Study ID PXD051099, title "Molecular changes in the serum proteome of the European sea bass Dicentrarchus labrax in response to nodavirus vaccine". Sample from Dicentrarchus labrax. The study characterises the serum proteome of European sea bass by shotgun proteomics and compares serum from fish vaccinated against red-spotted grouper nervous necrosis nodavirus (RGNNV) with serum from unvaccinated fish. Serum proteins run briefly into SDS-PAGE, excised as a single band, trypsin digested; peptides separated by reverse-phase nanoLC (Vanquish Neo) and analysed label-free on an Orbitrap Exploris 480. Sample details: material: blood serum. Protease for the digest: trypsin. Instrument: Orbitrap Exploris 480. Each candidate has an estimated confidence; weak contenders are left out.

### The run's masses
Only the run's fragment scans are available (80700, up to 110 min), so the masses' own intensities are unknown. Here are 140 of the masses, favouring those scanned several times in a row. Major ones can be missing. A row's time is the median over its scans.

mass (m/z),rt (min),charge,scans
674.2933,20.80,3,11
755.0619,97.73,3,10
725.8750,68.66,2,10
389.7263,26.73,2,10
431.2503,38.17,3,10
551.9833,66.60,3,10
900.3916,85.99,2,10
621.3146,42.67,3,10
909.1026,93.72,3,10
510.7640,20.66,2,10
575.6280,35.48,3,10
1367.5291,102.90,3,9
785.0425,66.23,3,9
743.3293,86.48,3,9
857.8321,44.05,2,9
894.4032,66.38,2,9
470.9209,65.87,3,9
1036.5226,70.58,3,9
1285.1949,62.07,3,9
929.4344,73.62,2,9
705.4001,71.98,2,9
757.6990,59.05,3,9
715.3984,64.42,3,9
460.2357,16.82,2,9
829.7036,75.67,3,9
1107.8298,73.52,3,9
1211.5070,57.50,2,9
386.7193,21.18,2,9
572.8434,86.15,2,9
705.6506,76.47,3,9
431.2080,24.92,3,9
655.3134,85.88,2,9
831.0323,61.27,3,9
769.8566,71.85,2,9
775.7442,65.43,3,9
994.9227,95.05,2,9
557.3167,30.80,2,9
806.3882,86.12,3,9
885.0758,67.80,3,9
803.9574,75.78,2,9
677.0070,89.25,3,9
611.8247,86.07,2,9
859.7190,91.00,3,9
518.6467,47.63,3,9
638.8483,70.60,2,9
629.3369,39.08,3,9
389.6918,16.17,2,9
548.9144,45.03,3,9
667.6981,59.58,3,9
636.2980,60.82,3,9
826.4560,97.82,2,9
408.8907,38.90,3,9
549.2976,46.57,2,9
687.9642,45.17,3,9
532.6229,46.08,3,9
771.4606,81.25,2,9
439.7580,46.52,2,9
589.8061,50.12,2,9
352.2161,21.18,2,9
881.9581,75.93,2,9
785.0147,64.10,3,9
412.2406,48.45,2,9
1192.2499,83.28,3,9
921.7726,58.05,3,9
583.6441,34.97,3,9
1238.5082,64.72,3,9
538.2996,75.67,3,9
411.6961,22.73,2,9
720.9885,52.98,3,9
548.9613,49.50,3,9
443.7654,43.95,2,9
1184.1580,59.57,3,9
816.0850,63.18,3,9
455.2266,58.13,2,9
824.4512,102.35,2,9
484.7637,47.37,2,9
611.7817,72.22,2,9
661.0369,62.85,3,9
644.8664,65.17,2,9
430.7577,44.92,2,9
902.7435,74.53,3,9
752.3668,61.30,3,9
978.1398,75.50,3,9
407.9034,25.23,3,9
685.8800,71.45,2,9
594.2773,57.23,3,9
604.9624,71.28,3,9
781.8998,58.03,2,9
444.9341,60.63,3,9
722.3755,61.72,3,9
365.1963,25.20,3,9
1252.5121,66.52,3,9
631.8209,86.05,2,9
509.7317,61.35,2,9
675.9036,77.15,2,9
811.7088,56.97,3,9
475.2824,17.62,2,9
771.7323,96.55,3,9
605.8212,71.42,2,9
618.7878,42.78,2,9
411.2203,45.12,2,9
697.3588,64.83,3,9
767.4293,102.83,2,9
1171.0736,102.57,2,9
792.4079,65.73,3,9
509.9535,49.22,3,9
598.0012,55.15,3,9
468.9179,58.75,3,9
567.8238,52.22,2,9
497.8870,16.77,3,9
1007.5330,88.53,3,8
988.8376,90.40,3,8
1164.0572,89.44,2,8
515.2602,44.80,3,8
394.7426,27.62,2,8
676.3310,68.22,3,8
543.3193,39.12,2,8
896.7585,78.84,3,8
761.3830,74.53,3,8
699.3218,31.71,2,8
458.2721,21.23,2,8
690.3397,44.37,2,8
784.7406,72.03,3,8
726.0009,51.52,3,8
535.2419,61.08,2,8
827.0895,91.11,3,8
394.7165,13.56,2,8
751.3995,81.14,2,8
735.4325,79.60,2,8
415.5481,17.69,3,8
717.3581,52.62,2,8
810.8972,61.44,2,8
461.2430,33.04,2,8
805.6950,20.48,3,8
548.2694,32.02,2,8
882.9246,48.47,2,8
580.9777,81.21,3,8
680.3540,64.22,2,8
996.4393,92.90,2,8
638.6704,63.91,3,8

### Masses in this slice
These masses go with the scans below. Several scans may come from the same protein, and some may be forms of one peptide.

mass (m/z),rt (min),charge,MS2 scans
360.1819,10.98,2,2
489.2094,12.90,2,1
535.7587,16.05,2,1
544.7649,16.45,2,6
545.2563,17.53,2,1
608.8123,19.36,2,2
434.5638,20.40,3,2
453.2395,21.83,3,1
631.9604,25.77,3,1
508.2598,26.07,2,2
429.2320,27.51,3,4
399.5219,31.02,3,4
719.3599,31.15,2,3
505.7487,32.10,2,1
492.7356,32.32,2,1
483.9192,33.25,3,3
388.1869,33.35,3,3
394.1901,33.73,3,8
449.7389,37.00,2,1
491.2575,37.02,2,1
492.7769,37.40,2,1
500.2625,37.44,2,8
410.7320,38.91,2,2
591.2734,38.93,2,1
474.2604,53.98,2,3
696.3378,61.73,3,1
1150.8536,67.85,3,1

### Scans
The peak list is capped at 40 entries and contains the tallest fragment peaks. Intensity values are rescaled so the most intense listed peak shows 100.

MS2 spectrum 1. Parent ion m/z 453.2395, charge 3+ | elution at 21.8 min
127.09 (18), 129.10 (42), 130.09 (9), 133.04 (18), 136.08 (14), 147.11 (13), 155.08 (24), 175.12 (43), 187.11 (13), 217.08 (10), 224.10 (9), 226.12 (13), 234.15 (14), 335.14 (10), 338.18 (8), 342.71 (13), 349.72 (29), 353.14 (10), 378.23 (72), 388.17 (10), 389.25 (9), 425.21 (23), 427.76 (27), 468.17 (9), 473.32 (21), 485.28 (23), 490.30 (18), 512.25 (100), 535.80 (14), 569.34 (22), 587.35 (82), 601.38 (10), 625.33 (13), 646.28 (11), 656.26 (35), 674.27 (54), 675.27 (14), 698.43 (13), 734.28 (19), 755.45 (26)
Interpreted peaks: 175.12 = y1+; 349.72 = y6++; 378.23 = y7++; 427.76 = y8++; 473.32 = y4+; 485.28 = y9++; 535.80 = y10++; 601.38 = y5+; 698.43 = y6+; 755.45 = y7+
Leading candidate: EGTTDVGPQGKLR
Probability: 0.99
Next best: none
From: NTR domain-containing protein (A0A8C4F0G1)
Probable second peptide in the scan: C(+57.02)NDKDTLSSYR (3+, m/z 453.54): 338.18 = y2+; 425.21 = y3+; 512.25 = y4+; 625.33 = y5+; 734.28 = b6+

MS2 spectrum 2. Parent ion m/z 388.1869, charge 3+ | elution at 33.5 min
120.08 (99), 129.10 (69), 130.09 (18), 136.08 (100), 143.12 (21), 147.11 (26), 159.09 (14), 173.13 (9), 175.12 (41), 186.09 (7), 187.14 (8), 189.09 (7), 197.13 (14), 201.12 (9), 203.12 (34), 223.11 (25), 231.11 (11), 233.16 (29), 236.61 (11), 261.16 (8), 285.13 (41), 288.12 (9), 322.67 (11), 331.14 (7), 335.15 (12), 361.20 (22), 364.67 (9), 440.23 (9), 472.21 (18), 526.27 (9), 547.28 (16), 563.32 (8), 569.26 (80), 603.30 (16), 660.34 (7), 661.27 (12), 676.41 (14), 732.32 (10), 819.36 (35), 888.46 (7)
Interpreted peaks: 120.08 = F immonium; 136.08 = Y immonium; 173.13 = int LS-CO; 175.12 = y1+; 201.12 = int LS; 203.12 = a2+; 231.11 = b2+; 233.16 = int FL-CO; 236.61 = y3++; 261.16 = int FL; 285.13 = y4++; 335.15 = y2+; 472.21 = y3+; 569.26 = y4+; 732.32 = y5+; 819.36 = y6+
Leading candidate: T(-18.01)FLSYPHC(+57.02)R
Probability: 0.85
Next best: none
From: NTR domain-containing protein (A0A8C4F0G1)

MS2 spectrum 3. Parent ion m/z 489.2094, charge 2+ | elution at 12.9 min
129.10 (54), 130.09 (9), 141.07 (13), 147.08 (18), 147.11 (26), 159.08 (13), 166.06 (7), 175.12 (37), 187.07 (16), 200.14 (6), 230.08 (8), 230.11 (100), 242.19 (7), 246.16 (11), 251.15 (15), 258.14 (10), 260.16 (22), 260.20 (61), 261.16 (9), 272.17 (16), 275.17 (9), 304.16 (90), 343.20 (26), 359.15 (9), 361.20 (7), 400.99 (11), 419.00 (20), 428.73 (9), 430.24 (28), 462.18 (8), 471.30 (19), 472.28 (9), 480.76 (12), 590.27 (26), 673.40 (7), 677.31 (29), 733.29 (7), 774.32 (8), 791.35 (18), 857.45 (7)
Interpreted peaks: nothing assigned
Leading candidate: unidentified

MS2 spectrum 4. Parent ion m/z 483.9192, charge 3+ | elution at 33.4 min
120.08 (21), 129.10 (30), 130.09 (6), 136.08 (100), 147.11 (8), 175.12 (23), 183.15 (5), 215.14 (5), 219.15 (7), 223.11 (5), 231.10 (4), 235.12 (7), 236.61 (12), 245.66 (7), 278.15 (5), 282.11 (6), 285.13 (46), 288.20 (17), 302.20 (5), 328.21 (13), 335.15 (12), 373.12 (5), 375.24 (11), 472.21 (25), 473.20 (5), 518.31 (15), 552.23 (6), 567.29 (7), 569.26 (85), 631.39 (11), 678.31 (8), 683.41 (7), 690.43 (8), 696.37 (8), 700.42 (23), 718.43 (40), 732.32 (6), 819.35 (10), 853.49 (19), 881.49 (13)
Relative to scan 2, the neutral mass is about 287.20 Da heavier. Recurring here: that scan's y1+, y2+, y3+, y3++, y4+, y4++, y5+ and y6+. Moved by the same mass: that scan's b2+ to 518.31 (b4+ here).
Interpreted peaks: 120.08 = F immonium; 136.08 = Y immonium; 175.12 = y1+; 235.12 = int PH; 236.61 = y3++; 285.13 = y4++; 335.15 = y2+; 472.21 = y3+; 518.31 = b4+; 569.26 = y4+; 631.39 = b5+; 690.43 = a6+; 700.42 = b6-H2O+; 718.43 = b6+; 732.32 = y5+; 819.35 = y6+; 853.49 = a7+; 881.49 = b7+
Leading candidate: LRTFLSYPHC(+57.02)R
Probability: 0.99
Next best: none
From: NTR domain-containing protein (A0A8C4F0G1)

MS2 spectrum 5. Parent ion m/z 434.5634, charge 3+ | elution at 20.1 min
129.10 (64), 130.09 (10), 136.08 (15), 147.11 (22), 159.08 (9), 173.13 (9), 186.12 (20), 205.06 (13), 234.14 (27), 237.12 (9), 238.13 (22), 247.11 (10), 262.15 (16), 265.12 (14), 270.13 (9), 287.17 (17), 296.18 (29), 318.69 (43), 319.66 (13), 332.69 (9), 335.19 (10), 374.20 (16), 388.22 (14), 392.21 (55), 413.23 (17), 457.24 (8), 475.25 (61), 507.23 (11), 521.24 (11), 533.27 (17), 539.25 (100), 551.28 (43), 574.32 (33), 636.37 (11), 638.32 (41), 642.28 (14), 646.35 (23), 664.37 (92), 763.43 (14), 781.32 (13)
Interpreted peaks: 129.10 = y1-H2O+; 130.09 = y1-NH3+; 136.08 = Y immonium; 147.11 = y1+; 159.08 = b2+; 186.12 = int GK; 205.06 = int M(+15.99)G; 234.14 = y2+; 237.12 = int TY-CO; 238.13 = y5-CH4SO++; 247.11 = int VM(+15.99); 265.12 = int TY; 270.13 = y5++; 287.17 = b3+; 319.66 = y6++; 332.69 = b6++; 335.19 = y3+; 374.20 = y4-H2O+; 388.22 = b4+; 392.21 = y4+; 413.23 = p-CH4SO+++; 475.25 = y5-CH4SO+; 521.24 = y5-H2O+; 533.27 = b5-H2O+; 539.25 = y5+; 551.28 = b5+; 574.32 = y6-CH4SO+; 636.37 = a6+; 638.32 = y6+; 646.35 = b6-H2O+; 664.37 = b6+; 763.43 = b7+
Leading candidate: TGKTYLVM(+15.99)GTSK
Probability: 0.99
Next best: none
From: NTR domain-containing protein (A0A8C4F0G1)

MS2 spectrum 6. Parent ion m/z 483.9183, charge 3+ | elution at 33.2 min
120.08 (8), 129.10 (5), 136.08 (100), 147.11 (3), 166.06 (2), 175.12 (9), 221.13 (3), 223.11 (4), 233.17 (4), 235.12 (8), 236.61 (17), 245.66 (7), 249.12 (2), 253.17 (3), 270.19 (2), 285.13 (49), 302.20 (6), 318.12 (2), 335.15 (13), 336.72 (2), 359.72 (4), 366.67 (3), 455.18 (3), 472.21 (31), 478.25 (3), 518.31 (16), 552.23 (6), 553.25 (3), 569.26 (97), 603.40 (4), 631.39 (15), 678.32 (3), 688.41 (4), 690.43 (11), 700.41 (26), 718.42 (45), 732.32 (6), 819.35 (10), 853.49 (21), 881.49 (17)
The same precursor as scan 4 and at about the same time. Recurring here: scan 4's y1+, y2+, y3+, y3++, y4+, y4++, y5+ and y6+.
Interpreted peaks: 120.08 = F immonium; 136.08 = Y immonium; 175.12 = y1+; 221.13 = int TF-CO; 235.12 = int PH; 236.61 = y3++; 249.12 = int TF; 253.17 = b2-NH3+; 270.19 = b2+; 285.13 = y4++; 318.12 = y2-NH3+; 335.15 = y2+; 359.72 = b6++; 366.67 = y5++; 455.18 = y3-NH3+; 472.21 = y3+; 518.31 = b4+; 552.23 = y4-NH3+; 569.26 = y4+; 603.40 = a5+; 631.39 = b5+; 690.43 = a6+; 700.41 = b6-H2O+; 718.42 = b6+; 732.32 = y5+; 819.35 = y6+; 853.49 = a7+; 881.49 = b7+
Leading candidate: LRTFLSYPHC(+57.02)R
Probability: 0.99
Next best: none
From: NTR domain-containing protein (A0A8C4F0G1)

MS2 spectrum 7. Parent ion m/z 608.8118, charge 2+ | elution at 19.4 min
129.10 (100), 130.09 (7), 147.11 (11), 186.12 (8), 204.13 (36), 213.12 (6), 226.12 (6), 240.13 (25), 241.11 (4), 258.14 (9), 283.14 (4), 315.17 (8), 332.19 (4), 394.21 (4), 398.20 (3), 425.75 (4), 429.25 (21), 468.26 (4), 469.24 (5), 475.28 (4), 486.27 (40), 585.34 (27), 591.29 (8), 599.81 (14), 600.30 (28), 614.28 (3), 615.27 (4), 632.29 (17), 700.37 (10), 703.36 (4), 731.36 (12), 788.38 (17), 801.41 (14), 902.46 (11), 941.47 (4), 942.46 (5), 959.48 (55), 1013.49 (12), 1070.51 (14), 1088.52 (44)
Interpreted peaks: 129.10 = y1-H2O+; 130.09 = y1-NH3+; 147.11 = y1+; 186.12 = y2-H2O+; 204.13 = y2+; 226.12 = int PQ; 240.13 = b2-H2O+; 258.14 = b2+; 283.14 = int GPQ; 315.17 = b3+; 332.19 = y3+; 398.20 = b4-H2O+; 429.25 = y4+; 469.24 = y5-NH3+; 486.27 = y5+; 585.34 = y6+; 599.81 = p-H2O++; 600.30 = p-NH3++; 614.28 = b6-H2O+; 632.29 = b6+; 700.37 = y7+; 703.36 = a7+; 731.36 = b7+; 788.38 = b8+; 801.41 = y8+; 902.46 = y9+; 941.47 = y10-H2O+; 942.46 = y10-NH3+; 959.48 = y10+; 1013.49 = b10+; 1070.51 = b11+; 1088.52 = y11+
Leading candidate: KEGTTDVGPQGK
Probability: 0.99
Next best: none
From: NTR domain-containing protein (A0A8C4F0G1)

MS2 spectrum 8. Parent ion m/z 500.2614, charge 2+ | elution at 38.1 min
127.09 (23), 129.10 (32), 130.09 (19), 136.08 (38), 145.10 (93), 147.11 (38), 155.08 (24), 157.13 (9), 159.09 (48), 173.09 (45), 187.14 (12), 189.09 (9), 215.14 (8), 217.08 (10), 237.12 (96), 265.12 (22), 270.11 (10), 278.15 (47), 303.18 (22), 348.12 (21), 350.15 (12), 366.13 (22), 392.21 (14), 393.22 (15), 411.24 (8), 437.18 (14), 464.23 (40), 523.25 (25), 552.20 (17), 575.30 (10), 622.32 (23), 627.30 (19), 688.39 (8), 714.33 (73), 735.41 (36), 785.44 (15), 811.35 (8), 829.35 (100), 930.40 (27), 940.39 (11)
Interpreted peaks: 129.10 = y1-H2O+; 130.09 = y1-NH3+; 136.08 = Y immonium; 147.11 = y1+; 237.12 = a2+; 265.12 = b2+; 392.21 = y4+; 523.25 = y5+; 622.32 = y6+; 735.41 = y7+
Leading candidate: TYLVMGTSK
Probability: 0.99
Next best: none
From: NTR domain-containing protein (A0A8C4F0G1)
Probable second peptide in the scan: ATDSYWMK (2+, m/z 501.22): 173.09 = b2+; 278.15 = y2+; 464.23 = y3+; 627.30 = y4+; 714.33 = y5+; 829.35 = y6+; 930.40 = y7+

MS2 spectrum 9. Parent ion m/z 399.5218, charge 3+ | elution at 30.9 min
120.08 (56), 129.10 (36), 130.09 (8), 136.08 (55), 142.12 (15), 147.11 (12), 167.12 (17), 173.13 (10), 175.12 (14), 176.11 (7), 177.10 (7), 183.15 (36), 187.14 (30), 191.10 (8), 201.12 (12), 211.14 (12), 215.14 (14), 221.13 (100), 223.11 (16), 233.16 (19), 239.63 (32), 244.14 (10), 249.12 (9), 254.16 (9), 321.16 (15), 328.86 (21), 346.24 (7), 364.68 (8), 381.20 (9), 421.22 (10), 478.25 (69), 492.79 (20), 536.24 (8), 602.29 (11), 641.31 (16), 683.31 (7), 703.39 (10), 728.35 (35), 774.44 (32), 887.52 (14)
Interpreted peaks: nothing assigned
Leading candidate: none found

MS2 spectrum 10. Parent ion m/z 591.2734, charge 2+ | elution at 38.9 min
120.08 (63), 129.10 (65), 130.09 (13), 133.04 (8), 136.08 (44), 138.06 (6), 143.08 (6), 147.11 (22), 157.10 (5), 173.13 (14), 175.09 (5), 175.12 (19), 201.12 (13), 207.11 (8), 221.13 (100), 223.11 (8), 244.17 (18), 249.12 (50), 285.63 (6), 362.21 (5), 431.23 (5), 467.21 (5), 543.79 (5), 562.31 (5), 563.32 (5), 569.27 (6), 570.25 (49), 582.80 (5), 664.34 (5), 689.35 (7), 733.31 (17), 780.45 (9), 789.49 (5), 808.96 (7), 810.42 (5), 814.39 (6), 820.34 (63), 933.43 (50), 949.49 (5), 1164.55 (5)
Interpreted peaks: nothing assigned
Leading candidate: none found

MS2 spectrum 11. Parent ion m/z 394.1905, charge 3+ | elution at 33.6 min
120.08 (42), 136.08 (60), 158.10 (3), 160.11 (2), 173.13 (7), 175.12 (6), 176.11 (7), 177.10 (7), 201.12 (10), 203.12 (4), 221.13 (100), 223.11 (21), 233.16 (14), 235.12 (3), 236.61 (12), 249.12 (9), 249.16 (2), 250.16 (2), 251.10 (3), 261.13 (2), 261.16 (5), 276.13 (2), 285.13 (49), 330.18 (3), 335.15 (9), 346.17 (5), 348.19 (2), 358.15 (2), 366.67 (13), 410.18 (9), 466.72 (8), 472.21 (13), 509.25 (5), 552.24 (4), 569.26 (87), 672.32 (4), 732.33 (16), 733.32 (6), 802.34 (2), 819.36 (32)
Compared with scan 2, the neutral mass is about 18.01 Da heavier. The peaks in common include scan 2's y1+, y2+, y3+, y3++, y4+, y4++, y5+ and y6+. Shifted by that mass: that scan's b2+ to 249.12.
Interpreted peaks: 120.08 = F immonium; 136.08 = Y immonium; 173.13 = int LS-CO; 175.12 = y1+; 201.12 = int LS; 221.13 = a2+; 223.11 = int SY-CO; 233.16 = int FL-CO; 235.12 = int PH; 236.61 = y3++; 249.12 = b2+; 251.10 = int SY; 261.16 = int FL; 285.13 = y4++; 330.18 = int FLS-H2O; 335.15 = y2+; 348.19 = int FLS; 358.15 = y5-NH3++; 366.67 = y5++; 410.18 = y6++; 466.72 = y7++; 472.21 = y3+; 552.24 = y4-NH3+; 569.26 = y4+; 732.33 = y5+; 819.36 = y6+
Leading candidate: TFLSYPHC(+57.02)R
Probability: 0.99
Next best: none
From: NTR domain-containing protein (A0A8C4F0G1)

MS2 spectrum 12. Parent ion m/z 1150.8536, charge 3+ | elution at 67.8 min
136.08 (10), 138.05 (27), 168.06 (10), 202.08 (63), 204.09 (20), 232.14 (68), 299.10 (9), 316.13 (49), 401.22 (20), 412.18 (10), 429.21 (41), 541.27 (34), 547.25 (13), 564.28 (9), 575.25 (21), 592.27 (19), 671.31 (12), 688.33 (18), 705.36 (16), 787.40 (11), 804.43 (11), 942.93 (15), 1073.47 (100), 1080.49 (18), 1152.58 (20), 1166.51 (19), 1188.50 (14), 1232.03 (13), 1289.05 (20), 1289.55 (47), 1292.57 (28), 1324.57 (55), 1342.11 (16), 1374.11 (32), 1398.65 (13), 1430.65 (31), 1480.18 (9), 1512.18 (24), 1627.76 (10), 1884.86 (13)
Interpreted peaks: nothing assigned
Leading candidate: unassigned
Several fragments fit a peptide of similar m/z: SNNLYLVANMGDM(+15.99)QPC(+57.02)PLKTDPTSSC(+57.02)PPDGR (3+, m/z 1151.18): 202.08 = b2+; 232.14 = y2+; 316.13 = b3+; 429.21 = b4+; 541.27 = y5+; 592.27 = b5+; 705.36 = b6+; 804.43 = b7+; 1073.47 = y10+; 1188.50 = y11+; 1289.55 = y12+; 1884.86 = y17+

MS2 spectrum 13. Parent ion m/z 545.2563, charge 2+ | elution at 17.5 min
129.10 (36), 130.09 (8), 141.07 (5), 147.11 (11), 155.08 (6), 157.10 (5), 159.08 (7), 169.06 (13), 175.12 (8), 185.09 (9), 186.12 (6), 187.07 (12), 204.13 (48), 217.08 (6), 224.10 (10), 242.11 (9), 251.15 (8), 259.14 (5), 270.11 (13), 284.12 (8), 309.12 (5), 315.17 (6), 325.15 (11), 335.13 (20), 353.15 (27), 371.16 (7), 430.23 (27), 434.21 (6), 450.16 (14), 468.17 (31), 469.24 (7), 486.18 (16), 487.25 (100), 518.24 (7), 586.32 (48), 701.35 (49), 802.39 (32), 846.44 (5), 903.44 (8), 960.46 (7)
Interpreted peaks: 129.10 = y1-H2O+; 130.09 = y1-NH3+; 147.11 = y1+; 155.08 = int GP; 157.10 = int VG; 159.08 = a2+; 169.06 = b2-H2O+; 186.12 = y2-H2O+; 187.07 = b2+; 204.13 = y2+; 217.08 = int TD; 270.11 = b3-H2O+; 284.12 = int GPQ(+0.98); 315.17 = y3-H2O+; 371.16 = b4-H2O+; 430.23 = y4+; 486.18 = b5-H2O+; 487.25 = y5+; 586.32 = y6+; 701.35 = y7+; 802.39 = y8+; 903.44 = y9+; 960.46 = y10+
Leading candidate: EGTTDVGPQ(+0.98)GK
Probability: 0.98
Next best: none
From: NTR domain-containing protein (A0A8C4F0G1)

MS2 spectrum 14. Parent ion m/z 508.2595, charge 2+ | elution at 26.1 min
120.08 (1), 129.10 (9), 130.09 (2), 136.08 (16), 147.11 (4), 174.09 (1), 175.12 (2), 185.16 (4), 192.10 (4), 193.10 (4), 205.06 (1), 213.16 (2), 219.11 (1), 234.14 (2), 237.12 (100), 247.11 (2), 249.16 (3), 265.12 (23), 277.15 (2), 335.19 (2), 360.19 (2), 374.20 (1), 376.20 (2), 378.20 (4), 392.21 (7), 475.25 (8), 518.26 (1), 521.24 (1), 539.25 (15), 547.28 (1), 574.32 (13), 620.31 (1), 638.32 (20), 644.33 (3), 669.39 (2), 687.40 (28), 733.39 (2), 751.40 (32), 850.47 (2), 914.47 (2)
Compared with scan 8, this peptide measures about 16.00 Da heavier. Shared peaks include scan 8's b2+, y1+ and y4+. Moved by the same mass: scan 8's y5+ to 539.25, y6+ to 638.32, y7+ to 751.40.
Interpreted peaks: 129.10 = y1-H2O+; 130.09 = y1-NH3+; 136.08 = Y immonium; 147.11 = y1+; 185.16 = int LV-CO; 205.06 = int M(+15.99)G; 213.16 = int LV; 234.14 = y2+; 237.12 = a2+; 247.11 = b2-H2O+; 249.16 = int YL-CO; 265.12 = b2+; 277.15 = int YL; 335.19 = y3+; 360.19 = b3-H2O+; 374.20 = y4-H2O+; 376.20 = y7++; 378.20 = b3+; 392.21 = y4+; 475.25 = y5-CH4SO+; 521.24 = y5-H2O+; 539.25 = y5+; 574.32 = y6-CH4SO+; 620.31 = y6-H2O+; 638.32 = y6+; 687.40 = y7-CH4SO+; 733.39 = y7-H2O+; 751.40 = y7+; 850.47 = y8-CH4SO+; 914.47 = y8+
Leading candidate: TYLVM(+15.99)GTSK
Probability: 0.99
Next best: none
From: NTR domain-containing protein (A0A8C4F0G1)

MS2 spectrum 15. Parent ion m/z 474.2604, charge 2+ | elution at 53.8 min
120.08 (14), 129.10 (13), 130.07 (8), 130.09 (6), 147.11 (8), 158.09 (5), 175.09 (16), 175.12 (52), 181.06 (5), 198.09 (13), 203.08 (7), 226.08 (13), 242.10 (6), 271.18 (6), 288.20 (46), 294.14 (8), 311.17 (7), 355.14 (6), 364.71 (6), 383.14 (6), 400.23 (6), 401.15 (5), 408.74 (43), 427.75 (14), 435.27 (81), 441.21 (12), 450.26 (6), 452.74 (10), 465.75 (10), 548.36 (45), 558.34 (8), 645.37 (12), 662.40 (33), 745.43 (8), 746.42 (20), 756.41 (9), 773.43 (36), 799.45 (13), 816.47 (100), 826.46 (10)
Interpreted peaks: 120.08 = F immonium; 158.09 = y1-NH3+; 175.09 = a2+; 175.12 = y1+; 203.08 = b2+; 311.17 = int PVN; 364.71 = y6-NH3++; 400.23 = y7-NH3++; 408.74 = y7++; 435.27 = y3+; 465.75 = p-NH3++; 745.43 = y6+; 799.45 = y7-NH3+; 816.47 = y7+
Leading candidate: MAPVNIFR
Probability: 0.35
Next best: none
From: T-complex protein 1 subunit beta (cct2, A0A8C4HNT2), if the peptide is right

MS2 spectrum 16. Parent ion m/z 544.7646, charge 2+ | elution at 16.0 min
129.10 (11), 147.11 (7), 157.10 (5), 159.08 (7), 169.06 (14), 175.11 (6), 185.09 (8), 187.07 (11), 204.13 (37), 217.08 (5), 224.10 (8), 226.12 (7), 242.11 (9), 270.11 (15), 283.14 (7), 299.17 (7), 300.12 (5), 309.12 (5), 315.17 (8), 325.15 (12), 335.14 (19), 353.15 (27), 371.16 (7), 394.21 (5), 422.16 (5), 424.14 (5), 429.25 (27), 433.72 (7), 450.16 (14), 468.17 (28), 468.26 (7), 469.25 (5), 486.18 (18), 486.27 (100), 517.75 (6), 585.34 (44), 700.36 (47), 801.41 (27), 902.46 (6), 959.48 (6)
Against scan 13, the neutral mass is about 0.98 Da lighter. Recurring here: that scan's b2+, y1+ and y2+. Moved by the same mass: scan 13's y4+ to 429.25, y5+ to 486.27, y6+ to 585.34, y7+ to 700.36, y8+ to 801.41.
Interpreted peaks: 129.10 = y1-H2O+; 147.11 = y1+; 157.10 = int VG; 159.08 = a2+; 169.06 = b2-H2O+; 187.07 = b2+; 204.13 = y2+; 217.08 = int TD; 226.12 = int PQ; 270.11 = b3-H2O+; 283.14 = int GPQ; 315.17 = y3-NH3+; 371.16 = b4-H2O+; 429.25 = y4+; 469.25 = y5-NH3+; 486.18 = b5-H2O+; 486.27 = y5+; 585.34 = y6+; 700.36 = y7+; 801.41 = y8+; 902.46 = y9+; 959.48 = y10+
Leading candidate: EGTTDVGPQGK
Probability: 0.99
Next best: none
From: NTR domain-containing protein (A0A8C4F0G1)

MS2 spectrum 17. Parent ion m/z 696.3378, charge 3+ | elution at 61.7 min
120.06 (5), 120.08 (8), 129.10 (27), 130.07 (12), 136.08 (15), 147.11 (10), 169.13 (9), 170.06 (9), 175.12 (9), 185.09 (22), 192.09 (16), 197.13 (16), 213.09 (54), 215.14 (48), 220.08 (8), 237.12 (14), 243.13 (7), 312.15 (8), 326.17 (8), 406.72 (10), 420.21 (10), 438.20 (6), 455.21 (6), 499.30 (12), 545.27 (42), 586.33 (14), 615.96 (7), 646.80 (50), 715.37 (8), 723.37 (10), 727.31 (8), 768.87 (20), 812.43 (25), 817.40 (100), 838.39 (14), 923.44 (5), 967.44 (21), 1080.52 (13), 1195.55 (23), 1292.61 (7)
Interpreted peaks: nothing assigned
Leading candidate: not identified

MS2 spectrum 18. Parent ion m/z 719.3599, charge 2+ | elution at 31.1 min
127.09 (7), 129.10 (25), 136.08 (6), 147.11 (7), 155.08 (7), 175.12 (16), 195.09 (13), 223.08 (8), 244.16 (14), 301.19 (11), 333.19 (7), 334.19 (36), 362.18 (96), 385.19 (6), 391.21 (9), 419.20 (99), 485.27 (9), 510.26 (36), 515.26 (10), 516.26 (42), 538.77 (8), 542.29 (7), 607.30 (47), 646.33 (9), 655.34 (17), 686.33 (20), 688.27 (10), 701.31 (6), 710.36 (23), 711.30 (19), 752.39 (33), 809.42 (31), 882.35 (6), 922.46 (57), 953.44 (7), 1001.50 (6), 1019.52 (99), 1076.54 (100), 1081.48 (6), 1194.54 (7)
Interpreted peaks: nothing assigned
Leading candidate: no peptide assigned

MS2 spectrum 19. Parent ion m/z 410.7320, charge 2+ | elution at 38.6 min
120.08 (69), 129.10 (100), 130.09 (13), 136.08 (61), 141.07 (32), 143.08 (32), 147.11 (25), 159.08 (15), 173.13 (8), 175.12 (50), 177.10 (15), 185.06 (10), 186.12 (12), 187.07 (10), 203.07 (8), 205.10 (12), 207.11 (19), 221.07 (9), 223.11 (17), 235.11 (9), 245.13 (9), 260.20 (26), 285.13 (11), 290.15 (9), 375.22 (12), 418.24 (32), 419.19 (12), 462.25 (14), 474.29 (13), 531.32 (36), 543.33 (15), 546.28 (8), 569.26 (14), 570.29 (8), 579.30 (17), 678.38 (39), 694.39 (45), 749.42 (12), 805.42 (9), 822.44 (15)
Interpreted peaks: 120.08 = F immonium; 129.10 = y1-H2O+; 130.09 = y1-NH3+; 143.08 = b2+; 147.11 = y1+; 260.20 = y2+; 375.22 = y3+; 419.19 = int GFVD; 474.29 = y4+; 678.38 = y6+; 749.42 = y7+
Leading candidate: AAGFVDIK
Probability: 0.99
Next best: none
From: UPAR/Ly6 domain-containing protein (spaca4l, A0A8C4E5L2)

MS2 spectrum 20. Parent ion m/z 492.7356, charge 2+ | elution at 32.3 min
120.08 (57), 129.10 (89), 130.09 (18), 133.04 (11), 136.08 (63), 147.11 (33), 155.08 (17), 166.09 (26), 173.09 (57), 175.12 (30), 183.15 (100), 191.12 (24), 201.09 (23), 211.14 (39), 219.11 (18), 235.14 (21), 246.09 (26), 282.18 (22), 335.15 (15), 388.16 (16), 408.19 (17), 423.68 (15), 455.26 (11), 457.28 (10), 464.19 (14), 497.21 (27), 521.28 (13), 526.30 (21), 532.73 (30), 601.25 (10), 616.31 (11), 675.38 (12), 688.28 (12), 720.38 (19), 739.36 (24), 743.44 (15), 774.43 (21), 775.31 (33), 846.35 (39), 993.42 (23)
Interpreted peaks: 120.08 = F immonium; 129.10 = y1-H2O+; 130.09 = y1-NH3+; 147.11 = y1+; 246.09 = b2+; 408.19 = y3+; 457.28 = y4-CH4SO+; 464.19 = b4+; 521.28 = y4+; 675.38 = y6-CH4SO+
Leading candidate: MNAFINM(+15.99)K
Probability: 0.99
Next best: none
From: UPAR/Ly6 domain-containing protein (ly97.3, A0A8C4IQN3)

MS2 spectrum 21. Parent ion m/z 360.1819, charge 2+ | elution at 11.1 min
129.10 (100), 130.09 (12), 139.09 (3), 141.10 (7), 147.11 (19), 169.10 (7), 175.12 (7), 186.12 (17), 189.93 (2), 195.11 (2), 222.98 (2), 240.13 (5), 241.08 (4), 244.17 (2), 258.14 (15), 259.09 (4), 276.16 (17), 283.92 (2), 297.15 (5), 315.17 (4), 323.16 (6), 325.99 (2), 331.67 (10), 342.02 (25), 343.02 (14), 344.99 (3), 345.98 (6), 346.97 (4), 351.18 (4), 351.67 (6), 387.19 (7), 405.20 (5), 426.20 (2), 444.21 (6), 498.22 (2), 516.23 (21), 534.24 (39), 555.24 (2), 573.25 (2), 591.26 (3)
Interpreted peaks: 129.10 = y1-H2O+; 130.09 = y1-NH3+; 147.11 = y1+; 240.13 = b3-H2O+; 258.14 = b3+; 276.16 = y2+; 323.16 = y6-NH3++; 331.67 = y6++; 351.18 = p-H2O++; 351.67 = p-NH3++; 387.19 = int ISDA; 426.20 = b5-H2O+; 444.21 = b5+; 555.24 = b6-H2O+; 573.25 = b6+
Leading candidate: GISDAEK
Probability: 0.35
Next best: LSGGEEK, probability 0.15

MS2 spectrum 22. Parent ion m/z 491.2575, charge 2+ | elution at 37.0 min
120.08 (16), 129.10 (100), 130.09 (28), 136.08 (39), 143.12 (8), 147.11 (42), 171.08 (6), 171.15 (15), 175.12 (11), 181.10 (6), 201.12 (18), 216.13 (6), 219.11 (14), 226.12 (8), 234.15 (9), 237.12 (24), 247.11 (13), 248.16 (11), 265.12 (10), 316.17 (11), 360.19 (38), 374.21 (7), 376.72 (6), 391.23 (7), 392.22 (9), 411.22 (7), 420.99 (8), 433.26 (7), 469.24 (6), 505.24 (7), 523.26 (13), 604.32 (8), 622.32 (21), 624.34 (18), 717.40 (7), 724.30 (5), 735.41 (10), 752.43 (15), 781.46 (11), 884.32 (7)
Compared with scan 8, this peptide measures about 18.01 Da lighter. The peaks in common include scan 8's y1+, y4+, y5+, y6+ and y7+. Moved by the same mass: scan 8's b2+ to 247.11.
Interpreted peaks: 129.10 = y1-H2O+; 130.09 = y1-NH3+; 136.08 = Y immonium; 147.11 = y1+; 216.13 = y2-H2O+; 219.11 = a2+; 234.15 = y2+; 247.11 = b2+; 360.19 = b3+; 374.21 = y4-H2O+; 392.22 = y4+; 505.24 = y5-H2O+; 523.26 = y5+; 604.32 = y6-H2O+; 622.32 = y6+; 717.40 = y7-H2O+; 735.41 = y7+
Leading candidate: T(-18.01)YLVMGTSK
Probability: 0.85
Next best: none
From: NTR domain-containing protein (A0A8C4F0G1)

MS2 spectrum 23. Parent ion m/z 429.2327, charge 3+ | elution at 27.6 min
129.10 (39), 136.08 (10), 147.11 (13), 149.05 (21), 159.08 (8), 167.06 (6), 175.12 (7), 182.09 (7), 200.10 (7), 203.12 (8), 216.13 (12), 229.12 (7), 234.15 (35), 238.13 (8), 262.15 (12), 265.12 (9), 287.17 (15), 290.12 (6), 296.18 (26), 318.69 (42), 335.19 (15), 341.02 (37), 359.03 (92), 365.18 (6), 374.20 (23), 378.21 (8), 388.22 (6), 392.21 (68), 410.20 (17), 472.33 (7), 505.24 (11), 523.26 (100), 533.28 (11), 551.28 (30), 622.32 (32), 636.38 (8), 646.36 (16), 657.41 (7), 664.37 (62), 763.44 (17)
Compared with scan 5, this peptide measures about 15.99 Da lighter. Recurring here: scan 5's b4+, b5+, b6+, b7+, y1+, y2+, y3+ and y4+. Shifted by that mass: scan 5's y5+ to 523.26, y6+ to 622.32.
Interpreted peaks: 129.10 = y1-H2O+; 136.08 = Y immonium; 147.11 = y1+; 159.08 = b2+; 216.13 = y2-H2O+; 234.15 = y2+; 265.12 = int TY; 287.17 = b3+; 290.12 = int MGT; 335.19 = y3+; 374.20 = y4-H2O+; 378.21 = int TYL; 388.22 = b4+; 392.21 = y4+; 505.24 = y5-H2O+; 523.26 = y5+; 533.28 = b5-H2O+; 551.28 = b5+; 622.32 = y6+; 636.38 = a6+; 646.36 = b6-H2O+; 664.37 = b6+; 763.44 = b7+
Leading candidate: TGKTYLVMGTSK
Probability: 0.99
Next best: none
From: NTR domain-containing protein (A0A8C4F0G1)

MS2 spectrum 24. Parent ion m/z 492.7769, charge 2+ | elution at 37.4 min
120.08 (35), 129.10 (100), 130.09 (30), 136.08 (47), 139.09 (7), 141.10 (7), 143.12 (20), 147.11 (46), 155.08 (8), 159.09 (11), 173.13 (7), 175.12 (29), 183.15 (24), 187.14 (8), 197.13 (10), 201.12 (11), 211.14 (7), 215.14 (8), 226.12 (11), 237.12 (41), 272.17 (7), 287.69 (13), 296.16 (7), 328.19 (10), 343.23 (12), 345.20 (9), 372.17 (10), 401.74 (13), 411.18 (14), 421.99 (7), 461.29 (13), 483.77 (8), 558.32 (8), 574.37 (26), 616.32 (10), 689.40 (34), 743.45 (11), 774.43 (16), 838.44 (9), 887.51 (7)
Interpreted peaks: 129.10 = y1-H2O+; 130.09 = y1-NH3+; 147.11 = y1+; 155.08 = a2+; 287.69 = y5++; 296.16 = b3+; 345.20 = y6++; 401.74 = y7++; 411.18 = b4+; 461.29 = y4+; 483.77 = p-H2O++; 574.37 = y5+; 689.40 = y6+; 838.44 = b8+
Leading candidate: (-17.03)-QALDLRTGK
Probability: 0.99
Next best: none
From: NTR domain-containing protein (A0A8C4F0G1)

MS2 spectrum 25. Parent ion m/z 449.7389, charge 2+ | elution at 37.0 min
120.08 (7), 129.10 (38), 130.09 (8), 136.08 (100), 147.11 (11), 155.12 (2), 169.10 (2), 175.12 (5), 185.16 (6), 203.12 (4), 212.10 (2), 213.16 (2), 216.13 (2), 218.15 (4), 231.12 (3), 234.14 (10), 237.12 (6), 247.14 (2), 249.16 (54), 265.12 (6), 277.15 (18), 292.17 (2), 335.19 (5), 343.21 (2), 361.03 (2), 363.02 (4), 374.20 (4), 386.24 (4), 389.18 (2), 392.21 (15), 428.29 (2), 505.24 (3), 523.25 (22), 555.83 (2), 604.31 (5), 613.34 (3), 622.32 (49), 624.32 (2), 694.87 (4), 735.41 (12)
Relative to scan 8, this peptide measures about 101.04 Da lighter. Shared peaks include scan 8's y1+, y4+, y5+, y6+ and y7+.
Interpreted peaks: 129.10 = y1-H2O+; 130.09 = y1-NH3+; 136.08 = Y immonium; 147.11 = y1+; 185.16 = int LV-CO; 203.12 = int VM-CO; 213.16 = int LV; 216.13 = y2-H2O+; 231.12 = int VM; 234.14 = y2+; 249.16 = a2+; 277.15 = b2+; 335.19 = y3+; 374.20 = y4-H2O+; 389.18 = int VMGT; 392.21 = y4+; 505.24 = y5-H2O+; 523.25 = y5+; 604.31 = y6-H2O+; 622.32 = y6+; 735.41 = y7+
Leading candidate: YLVMGTSK
Probability: 0.99
Next best: none
From: NTR domain-containing protein (A0A8C4F0G1)

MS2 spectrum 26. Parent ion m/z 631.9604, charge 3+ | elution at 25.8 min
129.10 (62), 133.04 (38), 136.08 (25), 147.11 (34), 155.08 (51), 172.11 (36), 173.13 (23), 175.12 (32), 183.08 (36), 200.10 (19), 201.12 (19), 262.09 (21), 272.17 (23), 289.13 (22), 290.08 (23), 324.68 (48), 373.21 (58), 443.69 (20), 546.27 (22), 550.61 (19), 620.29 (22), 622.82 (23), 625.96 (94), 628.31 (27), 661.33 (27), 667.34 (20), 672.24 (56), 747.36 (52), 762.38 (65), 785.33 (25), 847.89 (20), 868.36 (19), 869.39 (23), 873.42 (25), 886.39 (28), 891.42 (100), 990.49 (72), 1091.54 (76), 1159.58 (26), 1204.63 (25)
Interpreted peaks: 129.10 = y1-H2O+; 133.04 = C(cam) immonium; 147.11 = y1+; 172.11 = a2+; 173.13 = int TV-CO; 183.08 = b2-NH3+; 200.10 = b2+; 201.12 = int TV; 262.09 = int TC(+57.02); 289.13 = int C(+57.02)K; 290.08 = int C(+57.02)E; 373.21 = y3+; 546.27 = y9++; 625.96 = p-H2O+++; 661.33 = y5+; 667.34 = y11++; 672.24 = b7-H2O+; 747.36 = y12++; 762.38 = y6+; 785.33 = b8-H2O+; 847.89 = y15++; 873.42 = y7-H2O+; 891.42 = y7+; 990.49 = y8+; 1091.54 = y9+; 1204.63 = y10+
Leading candidate: QAGGSC(+57.02)ELTVETC(+57.02)KPEK
Probability: 0.99
Next best: none
From: UPAR/Ly6 domain-containing protein (ly97.3, A0A8C4IQN3)

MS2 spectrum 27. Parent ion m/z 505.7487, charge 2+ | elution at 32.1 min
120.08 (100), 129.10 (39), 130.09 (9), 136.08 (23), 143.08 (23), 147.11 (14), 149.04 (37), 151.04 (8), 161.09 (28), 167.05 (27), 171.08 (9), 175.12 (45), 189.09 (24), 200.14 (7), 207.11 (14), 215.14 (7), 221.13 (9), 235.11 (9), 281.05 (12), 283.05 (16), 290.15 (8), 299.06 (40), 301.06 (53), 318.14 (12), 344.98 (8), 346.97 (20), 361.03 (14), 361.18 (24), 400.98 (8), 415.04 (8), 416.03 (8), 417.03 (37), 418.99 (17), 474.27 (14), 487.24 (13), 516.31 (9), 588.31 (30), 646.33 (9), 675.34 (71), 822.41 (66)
Interpreted peaks: 120.08 = F immonium; 161.09 = a2+; 171.08 = b2-H2O+; 175.12 = y1+; 189.09 = b2+; 207.11 = int FS-CO; 235.11 = int FS; 290.15 = y2+; 318.14 = b3-H2O+; 361.18 = y3+; 474.27 = y4+; 588.31 = y5+; 675.34 = y6+; 822.41 = y7+
Leading candidate: STFSNIADR
Probability: 0.99
Next best: none
From: TGF-beta family profile domain-containing protein (gsdf, A0A8C4GSW4)

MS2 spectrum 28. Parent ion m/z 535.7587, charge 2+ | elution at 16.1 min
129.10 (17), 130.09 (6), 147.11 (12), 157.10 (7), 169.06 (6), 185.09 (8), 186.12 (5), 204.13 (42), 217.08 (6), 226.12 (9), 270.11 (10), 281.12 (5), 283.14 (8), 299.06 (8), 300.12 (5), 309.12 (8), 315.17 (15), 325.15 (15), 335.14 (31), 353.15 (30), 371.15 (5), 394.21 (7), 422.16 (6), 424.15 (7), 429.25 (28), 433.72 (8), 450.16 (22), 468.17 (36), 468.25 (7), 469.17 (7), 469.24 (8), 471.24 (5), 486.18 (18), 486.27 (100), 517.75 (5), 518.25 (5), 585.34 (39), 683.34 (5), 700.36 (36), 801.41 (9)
Against scan 16, the neutral mass is about 18.01 Da lighter. The peaks in common include that scan's y1+, y2+, y4+, y5+, y6+, y7+ and y8+.
Interpreted peaks: 129.10 = y1-H2O+; 130.09 = y1-NH3+; 147.11 = y1+; 157.10 = int VG; 169.06 = b2-H2O+; 185.09 = int T(-18.01)T; 186.12 = y2-H2O+; 204.13 = y2+; 217.08 = int TD; 226.12 = int PQ; 270.11 = b3+; 283.14 = int GPQ; 300.12 = int T(-18.01)TD; 315.17 = y3-NH3+; 353.15 = b4-H2O+; 371.15 = b4+; 429.25 = y4+; 433.72 = y9-H2O++; 468.17 = b5-H2O+; 469.24 = y5-NH3+; 471.24 = y10++; 486.18 = b5+; 486.27 = y5+; 585.34 = y6+; 683.34 = y7-NH3+; 700.36 = y7+; 801.41 = y8+
Leading candidate: EGT(-18.01)TDVGPQGK
Probability: 0.65
Next best: E(-18.01)GTTDVGPQGK, probability 0.15
From: NTR domain-containing protein (A0A8C4F0G1)

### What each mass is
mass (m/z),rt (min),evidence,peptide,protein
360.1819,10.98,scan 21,GISDAEK (only a guess),-
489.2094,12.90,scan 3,unassigned,-
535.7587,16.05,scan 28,EGT(-18.01)TDVGPQGK (site uncertain),NTR domain-containing protein (A0A8C4F0G1)
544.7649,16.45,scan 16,EGTTDVGPQGK,NTR domain-containing protein (A0A8C4F0G1)
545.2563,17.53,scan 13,EGTTDVGPQ(+0.98)GK,NTR domain-containing protein (A0A8C4F0G1)
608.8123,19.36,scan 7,KEGTTDVGPQGK,NTR domain-containing protein (A0A8C4F0G1)
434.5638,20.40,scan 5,TGKTYLVM(+15.99)GTSK,NTR domain-containing protein (A0A8C4F0G1)
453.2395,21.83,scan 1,EGTTDVGPQGKLR,NTR domain-containing protein (A0A8C4F0G1)
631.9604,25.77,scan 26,QAGGSC(+57.02)ELTVETC(+57.02)KPEK,ly97.3
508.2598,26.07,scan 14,TYLVM(+15.99)GTSK,NTR domain-containing protein (A0A8C4F0G1)
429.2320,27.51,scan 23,TGKTYLVMGTSK,NTR domain-containing protein (A0A8C4F0G1)
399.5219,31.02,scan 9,unassigned,-
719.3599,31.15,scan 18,unassigned,-
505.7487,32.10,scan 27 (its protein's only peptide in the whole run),STFSNIADR,gsdf (rests on one peptide)
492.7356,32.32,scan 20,MNAFINM(+15.99)K,ly97.3
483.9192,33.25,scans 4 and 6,LRTFLSYPHC(+57.02)R,NTR domain-containing protein (A0A8C4F0G1)
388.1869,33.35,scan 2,T(-18.01)FLSYPHC(+57.02)R,NTR domain-containing protein (A0A8C4F0G1)
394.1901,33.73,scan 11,TFLSYPHC(+57.02)R,NTR domain-containing protein (A0A8C4F0G1)
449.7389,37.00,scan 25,YLVMGTSK,NTR domain-containing protein (A0A8C4F0G1)
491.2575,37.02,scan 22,T(-18.01)YLVMGTSK,NTR domain-containing protein (A0A8C4F0G1)
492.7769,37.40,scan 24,(-17.03)-QALDLRTGK,NTR domain-containing protein (A0A8C4F0G1)
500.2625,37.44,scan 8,TYLVMGTSK,NTR domain-containing protein (A0A8C4F0G1)
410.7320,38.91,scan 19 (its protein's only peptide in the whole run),AAGFVDIK,spaca4l (rests on one peptide)
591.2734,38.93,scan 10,unassigned,-
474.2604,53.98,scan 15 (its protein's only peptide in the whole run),MAPVNIFR (only a guess),"cct2, if the peptide is right (rests on one peptide)"
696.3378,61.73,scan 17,unassigned,-
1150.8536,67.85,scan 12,unassigned,-

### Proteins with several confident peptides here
- Scans 1, 2, 4, 5, 6, 7, 8, 11, 13, 14, 16, 22, 23, 24, 25 and 28: 9 peptides of NTR domain-containing protein (A0A8C4F0G1). These scans cover residues 372-412 of its 425 residues.
- Scans 20 and 26: 2 peptides of UPAR/Ly6 domain-containing protein (ly97.3, A0A8C4IQN3). These scans cover residues 29-45 and 75-82 of its 94 residues.